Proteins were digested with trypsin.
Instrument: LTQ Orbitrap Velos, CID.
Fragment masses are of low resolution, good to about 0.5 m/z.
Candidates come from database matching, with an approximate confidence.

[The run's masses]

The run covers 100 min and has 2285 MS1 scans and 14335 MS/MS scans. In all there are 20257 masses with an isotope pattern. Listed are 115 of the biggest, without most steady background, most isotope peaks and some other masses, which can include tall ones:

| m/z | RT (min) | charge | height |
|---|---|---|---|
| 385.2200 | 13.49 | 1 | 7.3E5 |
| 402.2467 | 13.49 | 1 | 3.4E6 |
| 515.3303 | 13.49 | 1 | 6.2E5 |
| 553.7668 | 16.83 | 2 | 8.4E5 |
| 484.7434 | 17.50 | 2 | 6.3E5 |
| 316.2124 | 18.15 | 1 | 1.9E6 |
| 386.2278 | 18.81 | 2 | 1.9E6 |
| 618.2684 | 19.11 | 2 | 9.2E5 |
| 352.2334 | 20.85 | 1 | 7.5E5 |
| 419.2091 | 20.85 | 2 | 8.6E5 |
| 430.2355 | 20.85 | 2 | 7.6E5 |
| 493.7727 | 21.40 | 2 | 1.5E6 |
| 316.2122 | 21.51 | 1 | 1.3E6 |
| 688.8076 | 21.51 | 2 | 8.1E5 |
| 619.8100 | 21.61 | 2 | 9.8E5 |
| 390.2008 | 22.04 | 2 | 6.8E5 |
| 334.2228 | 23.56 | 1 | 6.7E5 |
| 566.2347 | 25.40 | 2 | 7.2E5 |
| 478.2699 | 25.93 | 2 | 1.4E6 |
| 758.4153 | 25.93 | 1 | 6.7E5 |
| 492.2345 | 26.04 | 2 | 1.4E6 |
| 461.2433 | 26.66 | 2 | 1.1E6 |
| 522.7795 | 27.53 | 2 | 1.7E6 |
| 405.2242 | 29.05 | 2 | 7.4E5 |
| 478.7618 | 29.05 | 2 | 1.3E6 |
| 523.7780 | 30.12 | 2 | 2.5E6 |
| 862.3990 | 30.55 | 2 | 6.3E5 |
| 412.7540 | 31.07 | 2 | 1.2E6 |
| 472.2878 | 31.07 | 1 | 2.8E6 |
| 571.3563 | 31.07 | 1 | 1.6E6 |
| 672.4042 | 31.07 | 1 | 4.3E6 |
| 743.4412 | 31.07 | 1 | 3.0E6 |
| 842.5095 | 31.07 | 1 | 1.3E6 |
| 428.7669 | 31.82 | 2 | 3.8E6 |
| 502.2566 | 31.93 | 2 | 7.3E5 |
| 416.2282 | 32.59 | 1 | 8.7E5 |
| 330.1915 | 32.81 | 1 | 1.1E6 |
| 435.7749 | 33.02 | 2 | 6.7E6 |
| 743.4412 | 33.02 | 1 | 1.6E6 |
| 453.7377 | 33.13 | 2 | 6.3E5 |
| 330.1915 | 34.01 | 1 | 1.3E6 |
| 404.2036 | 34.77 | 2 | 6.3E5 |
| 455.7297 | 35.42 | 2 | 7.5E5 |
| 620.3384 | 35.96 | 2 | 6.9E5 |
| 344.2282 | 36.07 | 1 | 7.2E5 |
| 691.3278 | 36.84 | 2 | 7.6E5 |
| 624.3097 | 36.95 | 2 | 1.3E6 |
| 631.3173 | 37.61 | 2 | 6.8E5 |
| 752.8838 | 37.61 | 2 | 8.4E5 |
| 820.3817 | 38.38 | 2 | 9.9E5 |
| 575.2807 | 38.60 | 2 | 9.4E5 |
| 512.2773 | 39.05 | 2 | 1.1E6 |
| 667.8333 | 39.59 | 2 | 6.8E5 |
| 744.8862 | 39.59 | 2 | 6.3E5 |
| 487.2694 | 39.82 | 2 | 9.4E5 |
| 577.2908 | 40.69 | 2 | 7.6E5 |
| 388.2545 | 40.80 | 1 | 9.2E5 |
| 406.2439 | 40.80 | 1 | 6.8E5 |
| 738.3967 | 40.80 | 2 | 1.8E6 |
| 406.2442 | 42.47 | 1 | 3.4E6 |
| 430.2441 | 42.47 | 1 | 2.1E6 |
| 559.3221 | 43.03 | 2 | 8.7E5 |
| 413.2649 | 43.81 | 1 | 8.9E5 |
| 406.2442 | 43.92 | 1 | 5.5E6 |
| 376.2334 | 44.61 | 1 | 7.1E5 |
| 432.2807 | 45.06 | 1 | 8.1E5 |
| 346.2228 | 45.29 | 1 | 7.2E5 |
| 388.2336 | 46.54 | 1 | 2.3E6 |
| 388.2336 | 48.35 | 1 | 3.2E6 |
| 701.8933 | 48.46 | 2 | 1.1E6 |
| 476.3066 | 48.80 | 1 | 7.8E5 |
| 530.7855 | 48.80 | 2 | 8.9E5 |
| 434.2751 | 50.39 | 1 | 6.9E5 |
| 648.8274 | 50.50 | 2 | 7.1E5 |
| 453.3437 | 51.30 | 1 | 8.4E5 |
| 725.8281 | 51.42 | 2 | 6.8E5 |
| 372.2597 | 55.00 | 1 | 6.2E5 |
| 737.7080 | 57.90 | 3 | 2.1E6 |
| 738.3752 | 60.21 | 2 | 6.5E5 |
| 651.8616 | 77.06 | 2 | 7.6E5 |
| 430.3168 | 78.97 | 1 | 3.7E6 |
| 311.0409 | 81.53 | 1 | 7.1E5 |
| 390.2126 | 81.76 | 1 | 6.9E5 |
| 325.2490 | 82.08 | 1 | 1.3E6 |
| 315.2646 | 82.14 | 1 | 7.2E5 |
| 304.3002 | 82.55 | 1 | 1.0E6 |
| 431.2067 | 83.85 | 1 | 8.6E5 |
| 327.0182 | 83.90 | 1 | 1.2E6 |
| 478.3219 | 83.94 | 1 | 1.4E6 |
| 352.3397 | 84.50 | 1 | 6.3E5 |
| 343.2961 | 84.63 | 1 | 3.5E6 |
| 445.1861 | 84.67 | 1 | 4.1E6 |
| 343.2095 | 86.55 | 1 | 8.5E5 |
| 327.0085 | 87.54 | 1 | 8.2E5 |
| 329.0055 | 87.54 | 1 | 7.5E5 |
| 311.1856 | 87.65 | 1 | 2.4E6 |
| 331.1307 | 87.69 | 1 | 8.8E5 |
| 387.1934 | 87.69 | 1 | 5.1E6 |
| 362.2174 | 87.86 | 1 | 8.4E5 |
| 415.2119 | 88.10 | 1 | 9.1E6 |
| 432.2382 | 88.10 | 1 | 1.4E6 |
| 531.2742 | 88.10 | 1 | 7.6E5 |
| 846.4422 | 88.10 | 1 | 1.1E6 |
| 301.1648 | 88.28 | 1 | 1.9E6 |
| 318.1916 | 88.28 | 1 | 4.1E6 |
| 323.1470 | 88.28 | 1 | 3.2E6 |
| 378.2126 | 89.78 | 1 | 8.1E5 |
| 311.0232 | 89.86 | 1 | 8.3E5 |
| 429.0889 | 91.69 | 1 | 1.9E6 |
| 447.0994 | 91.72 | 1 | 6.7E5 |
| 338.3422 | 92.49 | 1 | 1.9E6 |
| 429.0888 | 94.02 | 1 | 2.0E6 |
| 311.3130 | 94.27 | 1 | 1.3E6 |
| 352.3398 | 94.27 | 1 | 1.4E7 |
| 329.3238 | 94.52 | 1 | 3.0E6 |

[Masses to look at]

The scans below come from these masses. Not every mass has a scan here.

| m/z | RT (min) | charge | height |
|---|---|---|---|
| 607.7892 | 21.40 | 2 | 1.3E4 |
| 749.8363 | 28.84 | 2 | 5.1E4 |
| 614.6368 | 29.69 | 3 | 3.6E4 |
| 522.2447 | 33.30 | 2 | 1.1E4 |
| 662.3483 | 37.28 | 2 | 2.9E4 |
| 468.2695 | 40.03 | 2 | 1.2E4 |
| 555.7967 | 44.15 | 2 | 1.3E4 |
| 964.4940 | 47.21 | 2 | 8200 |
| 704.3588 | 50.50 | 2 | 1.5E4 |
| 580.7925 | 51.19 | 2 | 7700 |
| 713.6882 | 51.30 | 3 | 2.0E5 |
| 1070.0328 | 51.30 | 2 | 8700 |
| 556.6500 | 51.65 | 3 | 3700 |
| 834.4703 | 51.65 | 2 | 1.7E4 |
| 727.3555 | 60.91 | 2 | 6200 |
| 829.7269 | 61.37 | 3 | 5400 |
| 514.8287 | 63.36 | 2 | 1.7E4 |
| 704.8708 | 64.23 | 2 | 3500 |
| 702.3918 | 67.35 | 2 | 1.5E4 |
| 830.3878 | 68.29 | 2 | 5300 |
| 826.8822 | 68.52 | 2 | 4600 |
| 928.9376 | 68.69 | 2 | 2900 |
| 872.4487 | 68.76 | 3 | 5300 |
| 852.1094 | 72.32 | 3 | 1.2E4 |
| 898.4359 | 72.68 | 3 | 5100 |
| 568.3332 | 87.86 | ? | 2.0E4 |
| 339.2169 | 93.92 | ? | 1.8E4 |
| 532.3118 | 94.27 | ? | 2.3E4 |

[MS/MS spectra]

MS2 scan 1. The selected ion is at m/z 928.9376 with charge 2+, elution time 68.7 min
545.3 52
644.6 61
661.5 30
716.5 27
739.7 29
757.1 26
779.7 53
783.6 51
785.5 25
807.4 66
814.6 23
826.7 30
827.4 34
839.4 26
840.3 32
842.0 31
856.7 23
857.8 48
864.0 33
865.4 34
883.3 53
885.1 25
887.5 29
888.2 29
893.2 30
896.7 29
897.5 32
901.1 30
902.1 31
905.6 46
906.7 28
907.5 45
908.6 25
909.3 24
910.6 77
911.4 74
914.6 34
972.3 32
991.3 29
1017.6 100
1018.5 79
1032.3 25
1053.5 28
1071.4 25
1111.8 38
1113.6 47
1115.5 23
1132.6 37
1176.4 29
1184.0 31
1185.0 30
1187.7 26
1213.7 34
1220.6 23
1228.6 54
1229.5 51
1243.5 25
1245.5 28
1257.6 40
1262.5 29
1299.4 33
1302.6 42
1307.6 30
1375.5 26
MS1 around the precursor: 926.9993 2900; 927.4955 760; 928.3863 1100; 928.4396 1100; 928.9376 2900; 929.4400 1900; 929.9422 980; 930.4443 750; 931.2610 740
Matched peaks:
y5 545.3
y6 644.6
y7 807.4
y9 1017.6
y10 1132.6
y15++ 783.6
b9 840.3
b12 1213.7
y10-NH3 1115.5
b11-H2O 1032.3
y9 isotope 1018.5
Best hit: GFSSN[Deamidated]GSSDPLYVVDGVR, 35%

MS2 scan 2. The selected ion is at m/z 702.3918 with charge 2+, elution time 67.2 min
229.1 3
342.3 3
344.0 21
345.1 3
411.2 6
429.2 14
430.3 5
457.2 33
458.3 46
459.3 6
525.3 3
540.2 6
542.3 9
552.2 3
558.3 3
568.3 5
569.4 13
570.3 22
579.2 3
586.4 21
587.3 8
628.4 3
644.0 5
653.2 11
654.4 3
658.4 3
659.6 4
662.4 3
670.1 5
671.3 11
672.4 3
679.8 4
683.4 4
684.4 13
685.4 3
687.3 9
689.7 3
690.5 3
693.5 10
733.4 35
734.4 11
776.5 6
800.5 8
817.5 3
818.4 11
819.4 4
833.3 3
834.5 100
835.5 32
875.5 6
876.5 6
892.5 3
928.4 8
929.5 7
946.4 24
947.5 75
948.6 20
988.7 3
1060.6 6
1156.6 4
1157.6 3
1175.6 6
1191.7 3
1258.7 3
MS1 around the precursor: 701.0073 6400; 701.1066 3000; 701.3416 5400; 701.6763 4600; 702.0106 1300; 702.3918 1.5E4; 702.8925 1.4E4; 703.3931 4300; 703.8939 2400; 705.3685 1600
Matched peaks:
y4 458.3
y5 586.4
y6 733.4
y7 834.5
y8 947.5
y9 1060.6
y10 1175.6
b2 229.1
b3 344.0
b4 457.2
b5 570.3
b6 671.3
b7 818.4
b8 946.4
b10 1156.6
y5-H2O 568.3
y5-NH3 569.4
y7-NH3 817.5
b5-H2O 552.2
b6-H2O 653.2
b7-H2O 800.5
b8-H2O 928.4
a4 429.2
a5 542.3
precursor-H2O++ 693.5
y4 isotope 459.3
y5 isotope 587.3
b6-H2O isotope 654.4
b6 isotope 672.4
y6 isotope 734.4
b7 isotope 819.4
y7 isotope 835.5
y8 isotope 948.6
Best hit: IDDIITFQPLTK, 99%

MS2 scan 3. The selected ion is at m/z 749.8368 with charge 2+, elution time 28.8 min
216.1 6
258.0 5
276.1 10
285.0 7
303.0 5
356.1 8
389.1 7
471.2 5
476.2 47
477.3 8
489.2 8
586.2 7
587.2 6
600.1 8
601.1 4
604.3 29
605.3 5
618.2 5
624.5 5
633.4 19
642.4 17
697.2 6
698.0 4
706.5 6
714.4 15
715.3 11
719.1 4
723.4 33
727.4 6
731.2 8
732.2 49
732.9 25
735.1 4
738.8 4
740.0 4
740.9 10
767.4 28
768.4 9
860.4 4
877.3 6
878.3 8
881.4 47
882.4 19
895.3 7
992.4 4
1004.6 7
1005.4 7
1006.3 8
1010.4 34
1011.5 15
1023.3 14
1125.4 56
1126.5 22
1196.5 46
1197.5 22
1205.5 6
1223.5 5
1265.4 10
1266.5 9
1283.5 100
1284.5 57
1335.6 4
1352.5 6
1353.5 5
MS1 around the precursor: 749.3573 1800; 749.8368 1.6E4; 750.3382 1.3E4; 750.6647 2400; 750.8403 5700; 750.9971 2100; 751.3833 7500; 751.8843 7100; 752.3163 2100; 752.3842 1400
Matched peaks:
y2 276.1
y3 389.1
y4 476.2
y5 604.3
y6 767.4
y7 881.4
y8 1010.4
y9 1125.4
y10 1196.5
y11 1283.5
y11++ 642.4
y12++ 706.5
b2 216.1
b3 303.0
b5 489.2
b6 618.2
b7 732.2
b8 895.3
b9 1023.3
b11 1223.5
b12 1352.5
y2-H2O 258.0
y5-H2O 586.2
y8-H2O 992.4
y11-H2O 1265.4
y11-H2O++ 633.4
b3-H2O 285.0
b4-H2O 356.1
b5-H2O 471.2
b6-H2O 600.1
b8-H2O 877.3
b8-NH3 878.3
b9-H2O 1005.4
b9-NH3 1006.3
b11-H2O 1205.5
b12-NH3 1335.6
precursor-H2O++ 740.9
y4 isotope 477.3
y5 isotope 605.3
y6 isotope 768.4
y7 isotope 882.4
y8 isotope 1011.5
y9 isotope 1126.5
y10 isotope 1197.5
y11 isotope 1284.5
b12 isotope 1353.5
Best hit: SQSADENYQSLEK, 99%

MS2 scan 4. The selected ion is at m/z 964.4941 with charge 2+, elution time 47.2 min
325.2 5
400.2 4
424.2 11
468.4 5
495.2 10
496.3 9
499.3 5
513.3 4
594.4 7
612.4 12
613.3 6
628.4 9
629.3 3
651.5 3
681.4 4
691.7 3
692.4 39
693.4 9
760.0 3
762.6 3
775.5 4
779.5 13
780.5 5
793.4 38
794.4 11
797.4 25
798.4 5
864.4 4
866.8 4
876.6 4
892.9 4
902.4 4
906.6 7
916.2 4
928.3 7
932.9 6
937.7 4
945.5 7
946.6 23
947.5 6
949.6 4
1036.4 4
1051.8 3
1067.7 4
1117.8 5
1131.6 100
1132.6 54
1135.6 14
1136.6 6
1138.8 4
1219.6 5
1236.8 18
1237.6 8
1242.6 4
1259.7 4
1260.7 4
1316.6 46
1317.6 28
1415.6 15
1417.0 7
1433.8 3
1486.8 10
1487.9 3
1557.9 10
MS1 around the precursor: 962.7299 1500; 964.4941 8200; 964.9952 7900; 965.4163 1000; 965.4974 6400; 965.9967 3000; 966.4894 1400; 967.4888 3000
Matched peaks:
y4 496.3
y6 692.4
y7 793.4
y8 906.6
y10 1131.6
y11 1259.7
y12 1316.6
y13 1415.6
y14 1486.8
y15 1557.9
b6 513.3
b7 612.4
b9 797.4
b12 1135.6
b13 1236.8
y7-H2O 775.5
y11-NH3 1242.6
b5-H2O 424.2
b6-H2O 495.2
b7-H2O 594.4
b12-H2O 1117.8
b13-NH3 1219.6
y15++ or b9-H2O 779.5
b7 isotope 613.3
y6 isotope 693.4
y7 isotope 794.4
b9 isotope 798.4
y10 isotope 1132.6
b12 isotope 1136.6
b13 isotope 1237.6
y12 isotope 1317.6
y14 isotope 1487.9
Best hit: EAGIAAVGQPQITPVSM[Oxidation]DK, 99%

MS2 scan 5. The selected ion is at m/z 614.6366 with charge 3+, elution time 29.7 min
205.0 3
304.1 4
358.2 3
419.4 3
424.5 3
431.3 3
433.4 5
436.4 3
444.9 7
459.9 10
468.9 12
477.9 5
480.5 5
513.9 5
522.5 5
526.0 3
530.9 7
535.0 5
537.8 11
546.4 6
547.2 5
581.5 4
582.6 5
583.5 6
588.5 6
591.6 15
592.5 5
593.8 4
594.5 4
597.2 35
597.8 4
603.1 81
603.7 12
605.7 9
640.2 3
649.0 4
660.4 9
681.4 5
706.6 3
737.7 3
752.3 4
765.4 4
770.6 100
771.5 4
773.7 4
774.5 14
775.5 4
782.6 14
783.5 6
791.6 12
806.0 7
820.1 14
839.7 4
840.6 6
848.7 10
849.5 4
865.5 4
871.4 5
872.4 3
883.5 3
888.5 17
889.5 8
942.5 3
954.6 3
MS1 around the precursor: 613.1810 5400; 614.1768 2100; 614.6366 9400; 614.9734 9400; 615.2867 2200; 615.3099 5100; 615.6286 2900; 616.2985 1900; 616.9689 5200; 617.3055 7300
Matched peaks:
y4 431.3
y5 546.4
y6 660.4
y7 774.5
y8 888.5
y8++ 444.9
y10++ 530.9
b6 681.4
b8 883.5
b9 954.6
b9++ 477.9
b12++ 649.0
b15++ 791.6
b16++ 848.7
b8-H2O 865.5
b9-H2O++ 468.9
b7 or b15-H2O++ 782.6
y7 isotope 775.5
y8 isotope 889.5
Best hit: TIHTDITTANNNDGLNK, 99%

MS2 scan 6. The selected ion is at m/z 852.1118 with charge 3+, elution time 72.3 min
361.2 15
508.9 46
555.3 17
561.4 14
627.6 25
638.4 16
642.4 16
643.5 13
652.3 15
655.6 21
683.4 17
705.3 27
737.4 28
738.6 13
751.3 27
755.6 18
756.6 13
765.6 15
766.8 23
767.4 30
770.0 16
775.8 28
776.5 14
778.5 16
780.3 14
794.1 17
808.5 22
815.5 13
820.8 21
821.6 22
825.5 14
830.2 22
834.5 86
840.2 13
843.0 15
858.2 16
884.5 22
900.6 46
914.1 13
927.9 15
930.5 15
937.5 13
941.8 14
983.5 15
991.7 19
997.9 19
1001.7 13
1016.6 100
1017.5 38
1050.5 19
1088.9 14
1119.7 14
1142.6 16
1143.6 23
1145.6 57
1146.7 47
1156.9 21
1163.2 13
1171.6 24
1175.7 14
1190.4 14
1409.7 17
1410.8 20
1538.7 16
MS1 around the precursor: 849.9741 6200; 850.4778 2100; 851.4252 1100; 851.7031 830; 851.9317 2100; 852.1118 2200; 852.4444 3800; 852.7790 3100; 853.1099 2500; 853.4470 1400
Matched peaks:
y2 361.2
y4 561.4
y8 1016.6
y8++ 508.9
y9 1145.6
y13++ 751.3
y16++ 900.6
y19++ 1050.5
y22++ 1171.6
b6 555.3
b8 755.6
b10 983.5
b13++ 627.6
b15 1409.7
b15++ 705.3
b16 1538.7
b16++ 770.0
b20++ 997.9
b7-H2O 638.4
b8-H2O 737.4
b8-H2O isotope 738.6
y8 isotope 1017.5
y9 isotope 1146.7
Best hit: VLDGAVTVLDAQAGVEPQTETVWR, 90%

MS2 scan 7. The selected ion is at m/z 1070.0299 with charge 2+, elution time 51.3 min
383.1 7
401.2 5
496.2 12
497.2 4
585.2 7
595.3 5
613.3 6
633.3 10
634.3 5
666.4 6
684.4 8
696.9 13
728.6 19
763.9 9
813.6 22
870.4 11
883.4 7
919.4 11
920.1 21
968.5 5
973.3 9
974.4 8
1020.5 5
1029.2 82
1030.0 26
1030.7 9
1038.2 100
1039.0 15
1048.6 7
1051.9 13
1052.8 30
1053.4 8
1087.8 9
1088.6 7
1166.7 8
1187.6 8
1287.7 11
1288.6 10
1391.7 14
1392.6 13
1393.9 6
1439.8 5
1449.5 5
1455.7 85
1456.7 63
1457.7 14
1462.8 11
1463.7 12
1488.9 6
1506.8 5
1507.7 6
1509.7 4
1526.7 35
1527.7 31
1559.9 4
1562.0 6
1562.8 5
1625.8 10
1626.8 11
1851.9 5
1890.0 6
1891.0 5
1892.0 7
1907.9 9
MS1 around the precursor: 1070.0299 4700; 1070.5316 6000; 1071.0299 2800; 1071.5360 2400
Matched peaks:
y6 633.3
y8 883.4
y9 1030.7
y12 1287.7
y14 1455.7
y14++ 728.6
y15 1526.7
y15++ 763.9
y16 1625.8
y16++ 813.6
y17++ 870.4
y18++ 919.4
b4 401.2
b6 613.3
b7 684.4
b15 1506.8
b19 1907.9
y15-NH3 1509.7
b4-H2O 383.1
b5-H2O 496.2
b6-H2O 595.3
b7-H2O 666.4
b15-H2O 1488.9
b16-H2O 1559.9
b19-H2O 1890.0
a6 585.2
b5-H2O isotope 497.2
y12 isotope 1288.6
y14 isotope 1456.7
y15 isotope 1527.7
y16 isotope 1626.8
Best hit: EGDVIVAPAGSIM[Oxidation]HLANTDGR, 99%

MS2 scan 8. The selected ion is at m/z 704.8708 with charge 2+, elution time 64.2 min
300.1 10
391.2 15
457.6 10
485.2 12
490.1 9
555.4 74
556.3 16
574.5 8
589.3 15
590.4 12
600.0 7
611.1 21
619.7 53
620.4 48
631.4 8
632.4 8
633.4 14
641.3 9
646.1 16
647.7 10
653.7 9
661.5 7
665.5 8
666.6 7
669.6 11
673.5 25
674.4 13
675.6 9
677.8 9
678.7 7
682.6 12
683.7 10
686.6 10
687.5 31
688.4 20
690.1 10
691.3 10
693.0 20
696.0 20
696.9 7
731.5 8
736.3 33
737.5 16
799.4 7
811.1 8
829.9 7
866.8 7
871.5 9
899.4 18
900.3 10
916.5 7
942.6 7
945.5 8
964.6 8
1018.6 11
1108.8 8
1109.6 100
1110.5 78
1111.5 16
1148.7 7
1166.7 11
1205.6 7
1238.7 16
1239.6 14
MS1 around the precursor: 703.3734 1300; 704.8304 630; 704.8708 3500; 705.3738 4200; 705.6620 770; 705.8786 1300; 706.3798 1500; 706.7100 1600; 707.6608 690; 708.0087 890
Matched peaks:
y3 391.2
y4 490.1
y5 589.3
y6 736.3
y7 899.4
y9 1109.6
y9++ 555.4
y10 1238.7
y10++ 619.7
y11++ 669.6
b3 300.1
b9 1018.6
precursor-H2O++ 696.0
y6 isotope 737.5
y7 isotope 900.3
y9 isotope 1110.5
y10 isotope 1239.6
Best hit: AVEPLYFVVDEK, 99%

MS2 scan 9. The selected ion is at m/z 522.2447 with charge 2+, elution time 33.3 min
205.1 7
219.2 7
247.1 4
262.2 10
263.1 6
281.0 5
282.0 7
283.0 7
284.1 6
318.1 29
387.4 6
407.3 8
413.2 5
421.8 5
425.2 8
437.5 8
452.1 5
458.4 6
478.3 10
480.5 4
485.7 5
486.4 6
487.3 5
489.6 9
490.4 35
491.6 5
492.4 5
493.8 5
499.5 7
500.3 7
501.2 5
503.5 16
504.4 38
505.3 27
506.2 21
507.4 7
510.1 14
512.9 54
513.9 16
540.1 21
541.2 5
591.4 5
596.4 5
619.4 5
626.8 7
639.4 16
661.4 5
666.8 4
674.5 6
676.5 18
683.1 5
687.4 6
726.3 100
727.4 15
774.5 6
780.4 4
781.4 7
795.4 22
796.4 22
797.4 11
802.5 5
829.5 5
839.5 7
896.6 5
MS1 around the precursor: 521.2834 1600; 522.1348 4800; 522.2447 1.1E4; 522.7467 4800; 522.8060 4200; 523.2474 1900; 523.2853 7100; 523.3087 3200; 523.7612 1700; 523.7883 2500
Matched peaks:
y2 262.2
y3 425.2
y4 540.1
y5 639.4
y6 726.3
y7 839.5
b2 205.1
b3 318.1
b5 504.4
b6 619.4
y3-H2O 407.3
precursor-H2O++ 512.9
y4 isotope 541.2
y6 isotope 727.4
Best hit: M[Oxidation]GISVDYSR, 99%

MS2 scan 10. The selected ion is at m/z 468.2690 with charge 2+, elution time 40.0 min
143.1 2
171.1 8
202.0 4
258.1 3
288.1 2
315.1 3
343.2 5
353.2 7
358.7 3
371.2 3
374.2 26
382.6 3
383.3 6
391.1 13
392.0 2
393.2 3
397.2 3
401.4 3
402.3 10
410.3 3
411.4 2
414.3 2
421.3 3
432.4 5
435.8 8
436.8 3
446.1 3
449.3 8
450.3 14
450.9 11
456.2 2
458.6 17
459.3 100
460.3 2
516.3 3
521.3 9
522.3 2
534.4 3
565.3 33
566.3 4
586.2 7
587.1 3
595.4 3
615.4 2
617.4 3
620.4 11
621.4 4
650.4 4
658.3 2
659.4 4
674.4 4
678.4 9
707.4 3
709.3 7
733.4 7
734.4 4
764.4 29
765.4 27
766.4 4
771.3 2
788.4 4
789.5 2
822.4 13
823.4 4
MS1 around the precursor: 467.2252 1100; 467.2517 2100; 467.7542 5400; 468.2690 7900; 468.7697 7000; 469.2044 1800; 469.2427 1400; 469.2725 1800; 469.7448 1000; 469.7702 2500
Matched peaks:
y2 288.1
y3 402.3
y4 565.3
y5 678.4
y6 765.4
y7 822.4
b2 171.1
b3 258.1
b4 371.2
b5 534.4
y6-H2O++ 374.2
b4-H2O 353.2
b5-H2O 516.3
a2 143.1
a4 343.2
a6 620.4
a7 733.4
precursor-H2O++ 459.3
y4 isotope 566.3
y6 isotope 766.4
y7 isotope 823.4
Best hit: IGSLYNLR, 90%

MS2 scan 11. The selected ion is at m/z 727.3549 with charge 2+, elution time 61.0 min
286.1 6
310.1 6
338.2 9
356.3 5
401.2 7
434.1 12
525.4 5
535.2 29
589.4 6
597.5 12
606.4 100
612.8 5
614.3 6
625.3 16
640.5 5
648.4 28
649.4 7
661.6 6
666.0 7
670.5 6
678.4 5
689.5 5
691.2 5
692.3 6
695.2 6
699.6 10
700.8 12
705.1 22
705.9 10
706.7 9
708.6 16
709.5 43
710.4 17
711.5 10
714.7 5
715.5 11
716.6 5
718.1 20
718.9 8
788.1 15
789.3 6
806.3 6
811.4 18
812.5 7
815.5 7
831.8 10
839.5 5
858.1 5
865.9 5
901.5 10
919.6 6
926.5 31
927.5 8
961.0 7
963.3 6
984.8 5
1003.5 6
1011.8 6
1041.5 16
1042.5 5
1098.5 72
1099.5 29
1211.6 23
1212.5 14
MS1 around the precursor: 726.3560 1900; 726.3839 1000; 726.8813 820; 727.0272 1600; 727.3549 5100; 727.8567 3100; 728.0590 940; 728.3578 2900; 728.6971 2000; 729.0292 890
Matched peaks:
y4 434.1
y5 535.2
y6 648.4
y7 811.4
y8 926.5
y9 1041.5
y10 1098.5
y11 1211.6
y11++ 606.4
b3 356.3
b7 806.3
y11-H2O++ 597.5
b3-H2O 338.2
b6-H2O 625.3
b8-H2O 901.5
y6 isotope 649.4
y7 isotope 812.5
y8 isotope 927.5
y9 isotope 1042.5
y10 isotope 1099.5
y11 isotope 1212.5
Best hit: ELIGDDYLTDATK, 99%

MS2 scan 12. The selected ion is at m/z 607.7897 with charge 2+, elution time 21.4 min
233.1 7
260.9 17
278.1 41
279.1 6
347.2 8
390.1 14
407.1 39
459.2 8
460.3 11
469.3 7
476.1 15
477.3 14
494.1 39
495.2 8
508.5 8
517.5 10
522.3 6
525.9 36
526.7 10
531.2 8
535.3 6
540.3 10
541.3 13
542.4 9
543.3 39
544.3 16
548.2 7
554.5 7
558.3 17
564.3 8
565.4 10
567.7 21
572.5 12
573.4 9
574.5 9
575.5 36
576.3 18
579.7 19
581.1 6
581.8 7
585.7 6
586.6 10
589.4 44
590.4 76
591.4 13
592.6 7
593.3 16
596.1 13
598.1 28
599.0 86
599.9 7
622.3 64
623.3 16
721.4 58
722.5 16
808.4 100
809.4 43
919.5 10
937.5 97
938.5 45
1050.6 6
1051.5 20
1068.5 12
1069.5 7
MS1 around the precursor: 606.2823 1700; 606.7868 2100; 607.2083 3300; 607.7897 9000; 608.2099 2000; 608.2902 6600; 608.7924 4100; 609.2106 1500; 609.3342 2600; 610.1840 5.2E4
Matched peaks:
y3 347.2
y5 622.3
y6 721.4
y7 808.4
y8 937.5
y8++ 469.3
y9 1051.5
b2 278.1
b3 407.1
b5 593.3
b9 1068.5
y8-H2O++ 460.3
b3-NH3 390.1
b4-H2O 476.1
b4 or y4 494.1
precursor-H2O++ 599.0
y5 isotope 623.3
y6 isotope 722.5
y7 isotope 809.4
y8 isotope 938.5
b9 isotope 1069.5
Best hit: YNESVQM[Oxidation]TVK, 99%

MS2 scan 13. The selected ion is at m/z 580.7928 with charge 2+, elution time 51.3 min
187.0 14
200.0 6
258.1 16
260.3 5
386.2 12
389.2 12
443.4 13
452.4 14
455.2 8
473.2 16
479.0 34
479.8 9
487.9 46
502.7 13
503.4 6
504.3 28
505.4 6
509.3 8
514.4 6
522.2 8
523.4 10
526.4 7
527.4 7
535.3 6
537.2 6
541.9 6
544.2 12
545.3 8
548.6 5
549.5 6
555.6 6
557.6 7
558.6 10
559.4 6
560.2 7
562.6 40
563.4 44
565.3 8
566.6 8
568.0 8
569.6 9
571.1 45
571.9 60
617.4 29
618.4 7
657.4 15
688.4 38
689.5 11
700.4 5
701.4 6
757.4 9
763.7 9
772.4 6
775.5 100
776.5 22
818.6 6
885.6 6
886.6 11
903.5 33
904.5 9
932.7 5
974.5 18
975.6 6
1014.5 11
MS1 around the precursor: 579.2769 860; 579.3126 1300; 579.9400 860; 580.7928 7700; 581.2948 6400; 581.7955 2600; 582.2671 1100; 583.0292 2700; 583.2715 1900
Matched peaks:
y2 260.3
y3 389.2
y4 504.3
y5 617.4
y6 688.4
y7 775.5
y8 903.5
y8++ 452.4
y9 974.5
y9++ 487.9
y10++ 523.4
b2 187.0
b3 258.1
b4 386.2
b5 473.2
b6 544.2
b7 657.4
b8 772.4
b10 1014.5
y7-H2O 757.4
y8-H2O 885.6
y8-NH3 886.6
y8-H2O++ 443.4
b5-H2O 455.2
precursor-H2O++ 571.9
y4 isotope 505.4
y5 isotope 618.4
y6 isotope 689.5
y7 isotope 776.5
y8 isotope 904.5
y9 isotope 975.6
Best hit: DAAQSALDELK, 99%

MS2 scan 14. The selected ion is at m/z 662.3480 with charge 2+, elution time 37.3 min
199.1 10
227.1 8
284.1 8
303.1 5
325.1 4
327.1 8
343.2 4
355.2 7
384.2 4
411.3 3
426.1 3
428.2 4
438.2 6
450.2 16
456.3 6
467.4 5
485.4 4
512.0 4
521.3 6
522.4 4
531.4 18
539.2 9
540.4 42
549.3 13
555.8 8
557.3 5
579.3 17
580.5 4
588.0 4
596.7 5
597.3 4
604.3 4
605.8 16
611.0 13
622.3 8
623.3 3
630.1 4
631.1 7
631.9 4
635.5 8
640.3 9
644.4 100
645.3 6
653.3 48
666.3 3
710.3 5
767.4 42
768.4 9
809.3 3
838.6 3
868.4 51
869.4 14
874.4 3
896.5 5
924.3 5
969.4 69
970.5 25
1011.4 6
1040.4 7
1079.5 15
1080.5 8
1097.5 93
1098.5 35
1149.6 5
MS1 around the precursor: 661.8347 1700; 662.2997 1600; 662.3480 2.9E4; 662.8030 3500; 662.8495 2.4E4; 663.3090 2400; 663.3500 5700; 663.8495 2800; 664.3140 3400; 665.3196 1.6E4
Matched peaks:
y2 303.1
y3 450.2
y4 579.3
y5 666.3
y6 767.4
y6++ 384.2
y7 868.4
y8 969.4
y9 1040.4
y10 1097.5
y10++ 549.3
y11++ 605.8
b2 227.1
b3 284.1
b4 355.2
b5 456.3
b6 557.3
b9 874.4
b11 1149.6
y10-H2O 1079.5
b5-H2O 438.2
b6-H2O 539.2
b7-H2O 640.3
a2 199.1
a5 428.2
precursor-H2O++ 653.3
y4 isotope 580.5
y6 isotope 768.4
y7 isotope 869.4
y8 isotope 970.5
y10 isotope 1098.5
Best hit: LIGATTTSEFQR, 99%

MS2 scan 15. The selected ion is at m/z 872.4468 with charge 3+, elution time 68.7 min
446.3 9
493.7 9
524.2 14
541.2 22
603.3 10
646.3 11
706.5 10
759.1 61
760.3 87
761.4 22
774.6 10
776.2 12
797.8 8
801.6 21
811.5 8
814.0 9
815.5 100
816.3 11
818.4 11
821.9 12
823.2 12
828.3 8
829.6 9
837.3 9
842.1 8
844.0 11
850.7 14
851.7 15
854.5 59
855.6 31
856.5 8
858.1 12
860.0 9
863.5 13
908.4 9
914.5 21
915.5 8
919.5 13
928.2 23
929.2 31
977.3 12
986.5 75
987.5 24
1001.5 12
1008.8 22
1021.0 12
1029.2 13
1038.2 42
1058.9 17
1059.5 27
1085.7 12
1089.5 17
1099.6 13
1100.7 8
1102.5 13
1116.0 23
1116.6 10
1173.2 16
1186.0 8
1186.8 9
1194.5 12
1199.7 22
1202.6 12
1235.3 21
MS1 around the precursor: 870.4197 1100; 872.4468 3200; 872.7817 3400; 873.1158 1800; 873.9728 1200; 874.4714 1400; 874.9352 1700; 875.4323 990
Matched peaks:
y4 446.3
y6 646.3
y7 760.3
y9 986.5
y10 1099.6
y16++ 851.7
y19++ 1038.2
y23++ 1194.5
b6 541.2
b9 914.5
b10 1001.5
b15++ 759.1
b16++ 815.5
b20++ 1021.0
b21++ 1085.7
b23++ 1199.7
b24++ 1235.3
b6-NH3 524.2
y7 isotope 761.4
b9 isotope 915.5
y9 isotope 987.5
y10 isotope 1100.7
Best hit: VQGAGQPYLSGDTNQILINAEDIAK, 50% or VQGAGQPYLSGDTNQILLNAEDIAK, 50%
I/L variants: identical fragment masses.

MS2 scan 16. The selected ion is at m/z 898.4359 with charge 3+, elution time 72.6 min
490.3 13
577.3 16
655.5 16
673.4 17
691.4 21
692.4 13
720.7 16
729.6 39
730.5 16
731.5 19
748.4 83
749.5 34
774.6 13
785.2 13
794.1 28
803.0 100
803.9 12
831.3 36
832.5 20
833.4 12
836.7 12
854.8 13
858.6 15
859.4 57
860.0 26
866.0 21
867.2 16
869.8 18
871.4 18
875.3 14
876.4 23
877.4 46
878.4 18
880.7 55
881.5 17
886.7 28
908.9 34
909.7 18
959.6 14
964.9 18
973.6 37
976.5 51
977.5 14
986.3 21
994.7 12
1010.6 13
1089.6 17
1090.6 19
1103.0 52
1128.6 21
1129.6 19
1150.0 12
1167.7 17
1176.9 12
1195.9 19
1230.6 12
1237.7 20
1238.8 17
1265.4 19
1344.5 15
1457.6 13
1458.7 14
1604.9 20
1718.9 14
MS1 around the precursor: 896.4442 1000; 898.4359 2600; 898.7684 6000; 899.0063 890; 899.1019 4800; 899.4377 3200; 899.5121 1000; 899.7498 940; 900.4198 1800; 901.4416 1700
Matched peaks:
y6 490.3
y7 577.3
y8 691.4
y9 748.4
y10 877.4
y11 976.5
y12 1089.6
b8 831.3
b11 1128.6
b14 1457.6
b14++ 729.6
b15 1604.9
b15++ 803.0
b16++ 859.4
b17++ 908.9
b18++ 973.6
b21++ 1103.0
y16-H2O++ 774.6
b15-H2O++ 794.1
y9 isotope 749.5
b8 isotope 832.5
y10 isotope 878.4
y11 isotope 977.5
b14 isotope 1458.7
Best hit: LADNTSNDPSISELFIVEGNSAGGSAK, 90%

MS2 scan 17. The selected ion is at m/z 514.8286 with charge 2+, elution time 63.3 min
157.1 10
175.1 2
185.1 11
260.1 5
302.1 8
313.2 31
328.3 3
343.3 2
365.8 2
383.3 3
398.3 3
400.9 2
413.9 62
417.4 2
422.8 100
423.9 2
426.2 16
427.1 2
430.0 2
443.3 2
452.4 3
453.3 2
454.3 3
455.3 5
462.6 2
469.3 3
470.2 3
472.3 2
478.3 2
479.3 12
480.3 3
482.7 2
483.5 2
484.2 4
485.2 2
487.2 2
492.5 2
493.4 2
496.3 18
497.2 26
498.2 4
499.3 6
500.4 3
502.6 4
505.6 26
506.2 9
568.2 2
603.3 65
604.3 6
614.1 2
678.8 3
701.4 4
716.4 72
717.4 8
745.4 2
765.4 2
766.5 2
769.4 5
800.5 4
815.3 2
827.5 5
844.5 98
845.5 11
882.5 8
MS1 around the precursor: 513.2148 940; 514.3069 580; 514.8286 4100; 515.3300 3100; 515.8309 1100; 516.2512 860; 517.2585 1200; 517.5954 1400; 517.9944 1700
Matched peaks:
y2 260.1
y5 603.3
y5++ 302.1
y6 716.4
y7 844.5
y7++ 422.8
y8++ 479.3
b2 185.1
b3 313.2
b4 426.2
b7 769.4
b8 882.5
y7-NH3 827.5
a2 157.1
a4 398.3
precursor-H2O++ 505.6
b4 isotope 427.1
y5 isotope 604.3
y6 isotope 717.4
y7 isotope 845.5
Best hit: AIQLPFVIK, 99%

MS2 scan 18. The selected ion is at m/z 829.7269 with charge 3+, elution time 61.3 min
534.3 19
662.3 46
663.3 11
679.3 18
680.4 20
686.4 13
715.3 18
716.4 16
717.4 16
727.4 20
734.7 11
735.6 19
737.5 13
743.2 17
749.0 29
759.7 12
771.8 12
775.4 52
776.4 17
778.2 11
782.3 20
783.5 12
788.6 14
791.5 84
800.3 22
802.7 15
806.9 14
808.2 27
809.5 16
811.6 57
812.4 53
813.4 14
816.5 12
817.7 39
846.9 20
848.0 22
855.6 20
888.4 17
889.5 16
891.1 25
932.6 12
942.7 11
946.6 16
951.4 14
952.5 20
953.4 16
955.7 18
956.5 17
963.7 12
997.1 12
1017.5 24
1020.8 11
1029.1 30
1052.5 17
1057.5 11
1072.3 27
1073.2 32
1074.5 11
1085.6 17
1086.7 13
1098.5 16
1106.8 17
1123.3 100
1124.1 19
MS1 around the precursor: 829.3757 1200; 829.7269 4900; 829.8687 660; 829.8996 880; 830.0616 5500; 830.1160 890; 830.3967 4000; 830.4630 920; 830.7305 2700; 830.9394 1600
Matched peaks:
y4 534.3
y5 662.3
y6 775.4
y7 888.4
y8 1017.5
y13++ 791.5
y14++ 855.6
y15++ 891.1
y16++ 955.7
y17++ 1029.1
y19++ 1123.3
b7 778.2
b14++ 800.3
b19++ 1106.8
y5 isotope 663.3
y6 isotope 776.4
Best hit: ELTSM[Oxidation]EAQLHDAQELLQEETR, 99%

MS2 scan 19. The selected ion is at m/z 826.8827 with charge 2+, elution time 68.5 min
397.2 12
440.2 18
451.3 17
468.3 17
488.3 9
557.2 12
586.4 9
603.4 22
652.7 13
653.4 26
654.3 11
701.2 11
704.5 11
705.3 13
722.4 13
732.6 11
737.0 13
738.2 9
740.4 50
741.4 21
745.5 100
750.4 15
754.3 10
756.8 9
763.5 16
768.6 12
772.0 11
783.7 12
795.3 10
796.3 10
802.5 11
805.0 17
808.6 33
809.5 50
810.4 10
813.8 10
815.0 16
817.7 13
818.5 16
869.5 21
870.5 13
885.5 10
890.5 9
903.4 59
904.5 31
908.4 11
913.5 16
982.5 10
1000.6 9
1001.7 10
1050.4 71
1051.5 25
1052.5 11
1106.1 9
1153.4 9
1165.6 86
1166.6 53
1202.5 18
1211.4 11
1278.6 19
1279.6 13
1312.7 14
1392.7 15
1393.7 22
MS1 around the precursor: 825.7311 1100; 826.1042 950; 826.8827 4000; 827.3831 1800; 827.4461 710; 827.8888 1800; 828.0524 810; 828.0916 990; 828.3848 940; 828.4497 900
Matched peaks:
y3 451.3
y5 653.4
y6 740.4
y7 903.4
y8 1050.4
y9 1165.6
y10 1278.6
y11 1392.7
y12++ 745.5
b4 488.3
b5 603.4
b6 750.4
b7 913.5
b10 1202.5
b5-NH3 586.4
b8-H2O 982.5
y6-H2O or a6 722.4
y5 isotope 654.3
y6 isotope 741.4
y7 isotope 904.5
y8 isotope 1051.5
y9 isotope 1166.6
y10 isotope 1279.6
Best hit: YPNLDFYSSDYLR, 99%

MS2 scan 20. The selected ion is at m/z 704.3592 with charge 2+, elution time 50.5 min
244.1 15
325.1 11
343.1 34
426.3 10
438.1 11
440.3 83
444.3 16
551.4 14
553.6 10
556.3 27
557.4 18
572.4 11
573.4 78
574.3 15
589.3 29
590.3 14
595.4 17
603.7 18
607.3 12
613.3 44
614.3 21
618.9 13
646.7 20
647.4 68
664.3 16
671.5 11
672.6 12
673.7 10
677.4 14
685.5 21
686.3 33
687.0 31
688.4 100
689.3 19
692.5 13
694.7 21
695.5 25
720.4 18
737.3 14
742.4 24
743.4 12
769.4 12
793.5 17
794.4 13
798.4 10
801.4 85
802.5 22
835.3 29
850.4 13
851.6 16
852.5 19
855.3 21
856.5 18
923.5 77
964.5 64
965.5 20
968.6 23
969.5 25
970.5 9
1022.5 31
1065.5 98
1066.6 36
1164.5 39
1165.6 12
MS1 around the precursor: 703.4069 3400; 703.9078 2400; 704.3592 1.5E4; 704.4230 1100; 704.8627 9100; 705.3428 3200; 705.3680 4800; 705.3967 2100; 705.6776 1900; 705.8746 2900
Matched peaks:
y5 573.4
y6 688.4
y7 801.4
y8 964.5
y9 1065.5
y10 1164.5
y11++ 647.4
b2 244.1
b3 343.1
b4 444.3
b5 607.3
b6 720.4
b7 835.3
b3-H2O 325.1
b5-H2O 589.3
precursor-H2O++ 695.5
y5 isotope 574.3
b5-H2O isotope 590.3
y6 isotope 689.3
y7 isotope 802.5
y8 isotope 965.5
y9 isotope 1066.6
y10 isotope 1165.6
Best hit: NEVTYLDPSLTR, 98%

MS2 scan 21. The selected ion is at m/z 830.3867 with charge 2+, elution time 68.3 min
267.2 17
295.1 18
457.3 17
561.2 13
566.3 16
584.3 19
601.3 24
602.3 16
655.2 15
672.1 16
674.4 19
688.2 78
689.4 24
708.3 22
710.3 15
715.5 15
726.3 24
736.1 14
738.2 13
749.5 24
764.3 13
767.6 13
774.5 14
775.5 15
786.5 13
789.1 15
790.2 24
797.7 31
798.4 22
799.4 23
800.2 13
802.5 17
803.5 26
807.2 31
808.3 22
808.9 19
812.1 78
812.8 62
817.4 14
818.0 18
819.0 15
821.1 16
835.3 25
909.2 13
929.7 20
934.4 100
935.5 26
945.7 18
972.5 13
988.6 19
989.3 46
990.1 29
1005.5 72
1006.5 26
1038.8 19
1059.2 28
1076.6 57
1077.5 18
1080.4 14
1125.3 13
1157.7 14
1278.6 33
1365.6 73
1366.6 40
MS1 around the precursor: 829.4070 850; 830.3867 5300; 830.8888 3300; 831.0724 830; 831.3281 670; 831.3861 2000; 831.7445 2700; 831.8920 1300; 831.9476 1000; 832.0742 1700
Matched peaks:
y3 457.3
y5 601.3
y6 688.2
y7 835.3
y8 934.4
y9 1005.5
y10 1076.6
y12 1278.6
y13 1365.6
b2 295.1
b6 655.2
b7 726.3
b9 972.5
b7-H2O 708.3
b8-H2O 807.2
a2 267.2
b5 or y5-NH3 584.3
y6 isotope 689.4
y8 isotope 935.5
y9 isotope 1006.5
y10 isotope 1077.5
Best hit: FFSSDAAVFSGSYFK, 99%

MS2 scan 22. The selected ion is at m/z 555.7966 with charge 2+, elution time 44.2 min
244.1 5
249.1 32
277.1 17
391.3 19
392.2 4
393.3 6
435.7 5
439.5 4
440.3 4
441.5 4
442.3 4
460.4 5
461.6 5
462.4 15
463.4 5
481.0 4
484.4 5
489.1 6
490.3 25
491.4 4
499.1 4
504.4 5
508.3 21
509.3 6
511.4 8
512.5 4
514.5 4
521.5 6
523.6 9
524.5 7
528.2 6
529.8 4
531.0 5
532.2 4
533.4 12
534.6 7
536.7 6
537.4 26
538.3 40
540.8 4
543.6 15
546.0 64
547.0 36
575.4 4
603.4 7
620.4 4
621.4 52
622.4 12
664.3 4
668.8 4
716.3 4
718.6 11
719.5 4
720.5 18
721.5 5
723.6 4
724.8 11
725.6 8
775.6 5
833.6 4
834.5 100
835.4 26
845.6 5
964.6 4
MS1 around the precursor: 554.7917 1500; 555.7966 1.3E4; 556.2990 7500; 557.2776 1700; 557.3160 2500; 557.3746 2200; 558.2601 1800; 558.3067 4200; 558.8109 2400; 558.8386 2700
Matched peaks:
y3 393.3
y4 508.3
y5 621.4
y6 720.5
y7 834.5
b2 277.1
b3 391.3
b4 490.3
b6 718.6
b8 964.6
a2 249.1
b3 isotope 392.2
b4 isotope 491.4
y4 isotope 509.3
y5 isotope 622.4
b6 isotope 719.5
y6 isotope 721.5
y7 isotope 835.4
Best hit: YINVIDVM[Oxidation]K, 99%

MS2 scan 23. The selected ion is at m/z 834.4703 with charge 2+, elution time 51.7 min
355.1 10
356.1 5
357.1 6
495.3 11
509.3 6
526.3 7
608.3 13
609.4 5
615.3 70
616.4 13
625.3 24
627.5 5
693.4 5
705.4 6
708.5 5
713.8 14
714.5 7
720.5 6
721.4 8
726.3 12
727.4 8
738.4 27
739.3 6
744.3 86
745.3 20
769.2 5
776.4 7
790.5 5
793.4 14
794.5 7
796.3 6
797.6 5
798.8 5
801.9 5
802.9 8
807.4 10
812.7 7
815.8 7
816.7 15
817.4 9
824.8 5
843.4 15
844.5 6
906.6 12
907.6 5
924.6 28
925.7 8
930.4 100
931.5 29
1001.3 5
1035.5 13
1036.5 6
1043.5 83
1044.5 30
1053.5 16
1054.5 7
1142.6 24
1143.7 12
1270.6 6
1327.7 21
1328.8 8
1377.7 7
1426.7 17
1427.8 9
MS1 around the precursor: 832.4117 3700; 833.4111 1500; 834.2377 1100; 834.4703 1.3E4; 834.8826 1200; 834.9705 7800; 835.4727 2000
Matched peaks:
y6 615.3
y7 744.3
y8 843.4
y9 930.4
y10 1043.5
y11 1142.6
y12 1270.6
y13 1327.7
y14 1426.7
y14++ 713.8
b5 526.3
b6 625.3
b7 738.4
b9 924.6
b10 1053.5
b13 1377.7
y7-H2O 726.3
b5-NH3 509.3
b6-NH3 608.3
b7-H2O 720.5
b7-NH3 721.4
b8-H2O 807.4
b10-H2O 1035.5
b6-NH3 isotope 609.4
y6 isotope 616.4
b7 isotope 739.3
y7 isotope 745.3
y8 isotope 844.5
b9 isotope 925.7
y9 isotope 931.5
y10 isotope 1044.5
b10 isotope 1054.5
y11 isotope 1143.7
y13 isotope 1328.8
y14 isotope 1427.8
Best hit: IQVGQVLSVEPVQGSK, 99%

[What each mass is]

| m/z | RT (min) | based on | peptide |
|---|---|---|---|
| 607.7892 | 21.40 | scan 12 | YNESVQM[Oxidation]TVK |
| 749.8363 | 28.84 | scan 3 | SQSADENYQSLEK |
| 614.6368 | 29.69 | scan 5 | TIHTDITTANNNDGLNK |
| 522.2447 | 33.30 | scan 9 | M[Oxidation]GISVDYSR |
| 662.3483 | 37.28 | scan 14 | LIGATTTSEFQR |
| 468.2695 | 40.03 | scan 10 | IGSLYNLR |
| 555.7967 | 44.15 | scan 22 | YINVIDVM[Oxidation]K |
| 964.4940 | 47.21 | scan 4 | EAGIAAVGQPQITPVSM[Oxidation]DK |
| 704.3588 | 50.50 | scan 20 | NEVTYLDPSLTR |
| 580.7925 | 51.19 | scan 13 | DAAQSALDELK |
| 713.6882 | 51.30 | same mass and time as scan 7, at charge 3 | EGDVIVAPAGSIM[Oxidation]HLANTDGR |
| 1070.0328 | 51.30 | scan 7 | EGDVIVAPAGSIM[Oxidation]HLANTDGR |
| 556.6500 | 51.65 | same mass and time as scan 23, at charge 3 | IQVGQVLSVEPVQGSK |
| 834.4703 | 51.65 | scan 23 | IQVGQVLSVEPVQGSK |
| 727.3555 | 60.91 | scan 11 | ELIGDDYLTDATK |
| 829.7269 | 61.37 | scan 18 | ELTSM[Oxidation]EAQLHDAQELLQEETR |
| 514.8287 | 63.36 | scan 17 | AIQLPFVIK |
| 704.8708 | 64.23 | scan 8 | AVEPLYFVVDEK |
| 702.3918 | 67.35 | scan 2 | IDDIITFQPLTK |
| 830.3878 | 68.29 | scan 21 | FFSSDAAVFSGSYFK |
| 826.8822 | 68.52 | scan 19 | YPNLDFYSSDYLR |
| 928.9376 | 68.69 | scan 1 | GFSSN[Deamidated]GSSDPLYVVDGVR (only a guess) |
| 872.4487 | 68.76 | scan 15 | VQGAGQPYLSGDTNQILINAEDIAK (I or L uncertain) |
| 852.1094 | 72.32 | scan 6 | VLDGAVTVLDAQAGVEPQTETVWR |
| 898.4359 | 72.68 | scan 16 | LADNTSNDPSISELFIVEGNSAGGSAK |
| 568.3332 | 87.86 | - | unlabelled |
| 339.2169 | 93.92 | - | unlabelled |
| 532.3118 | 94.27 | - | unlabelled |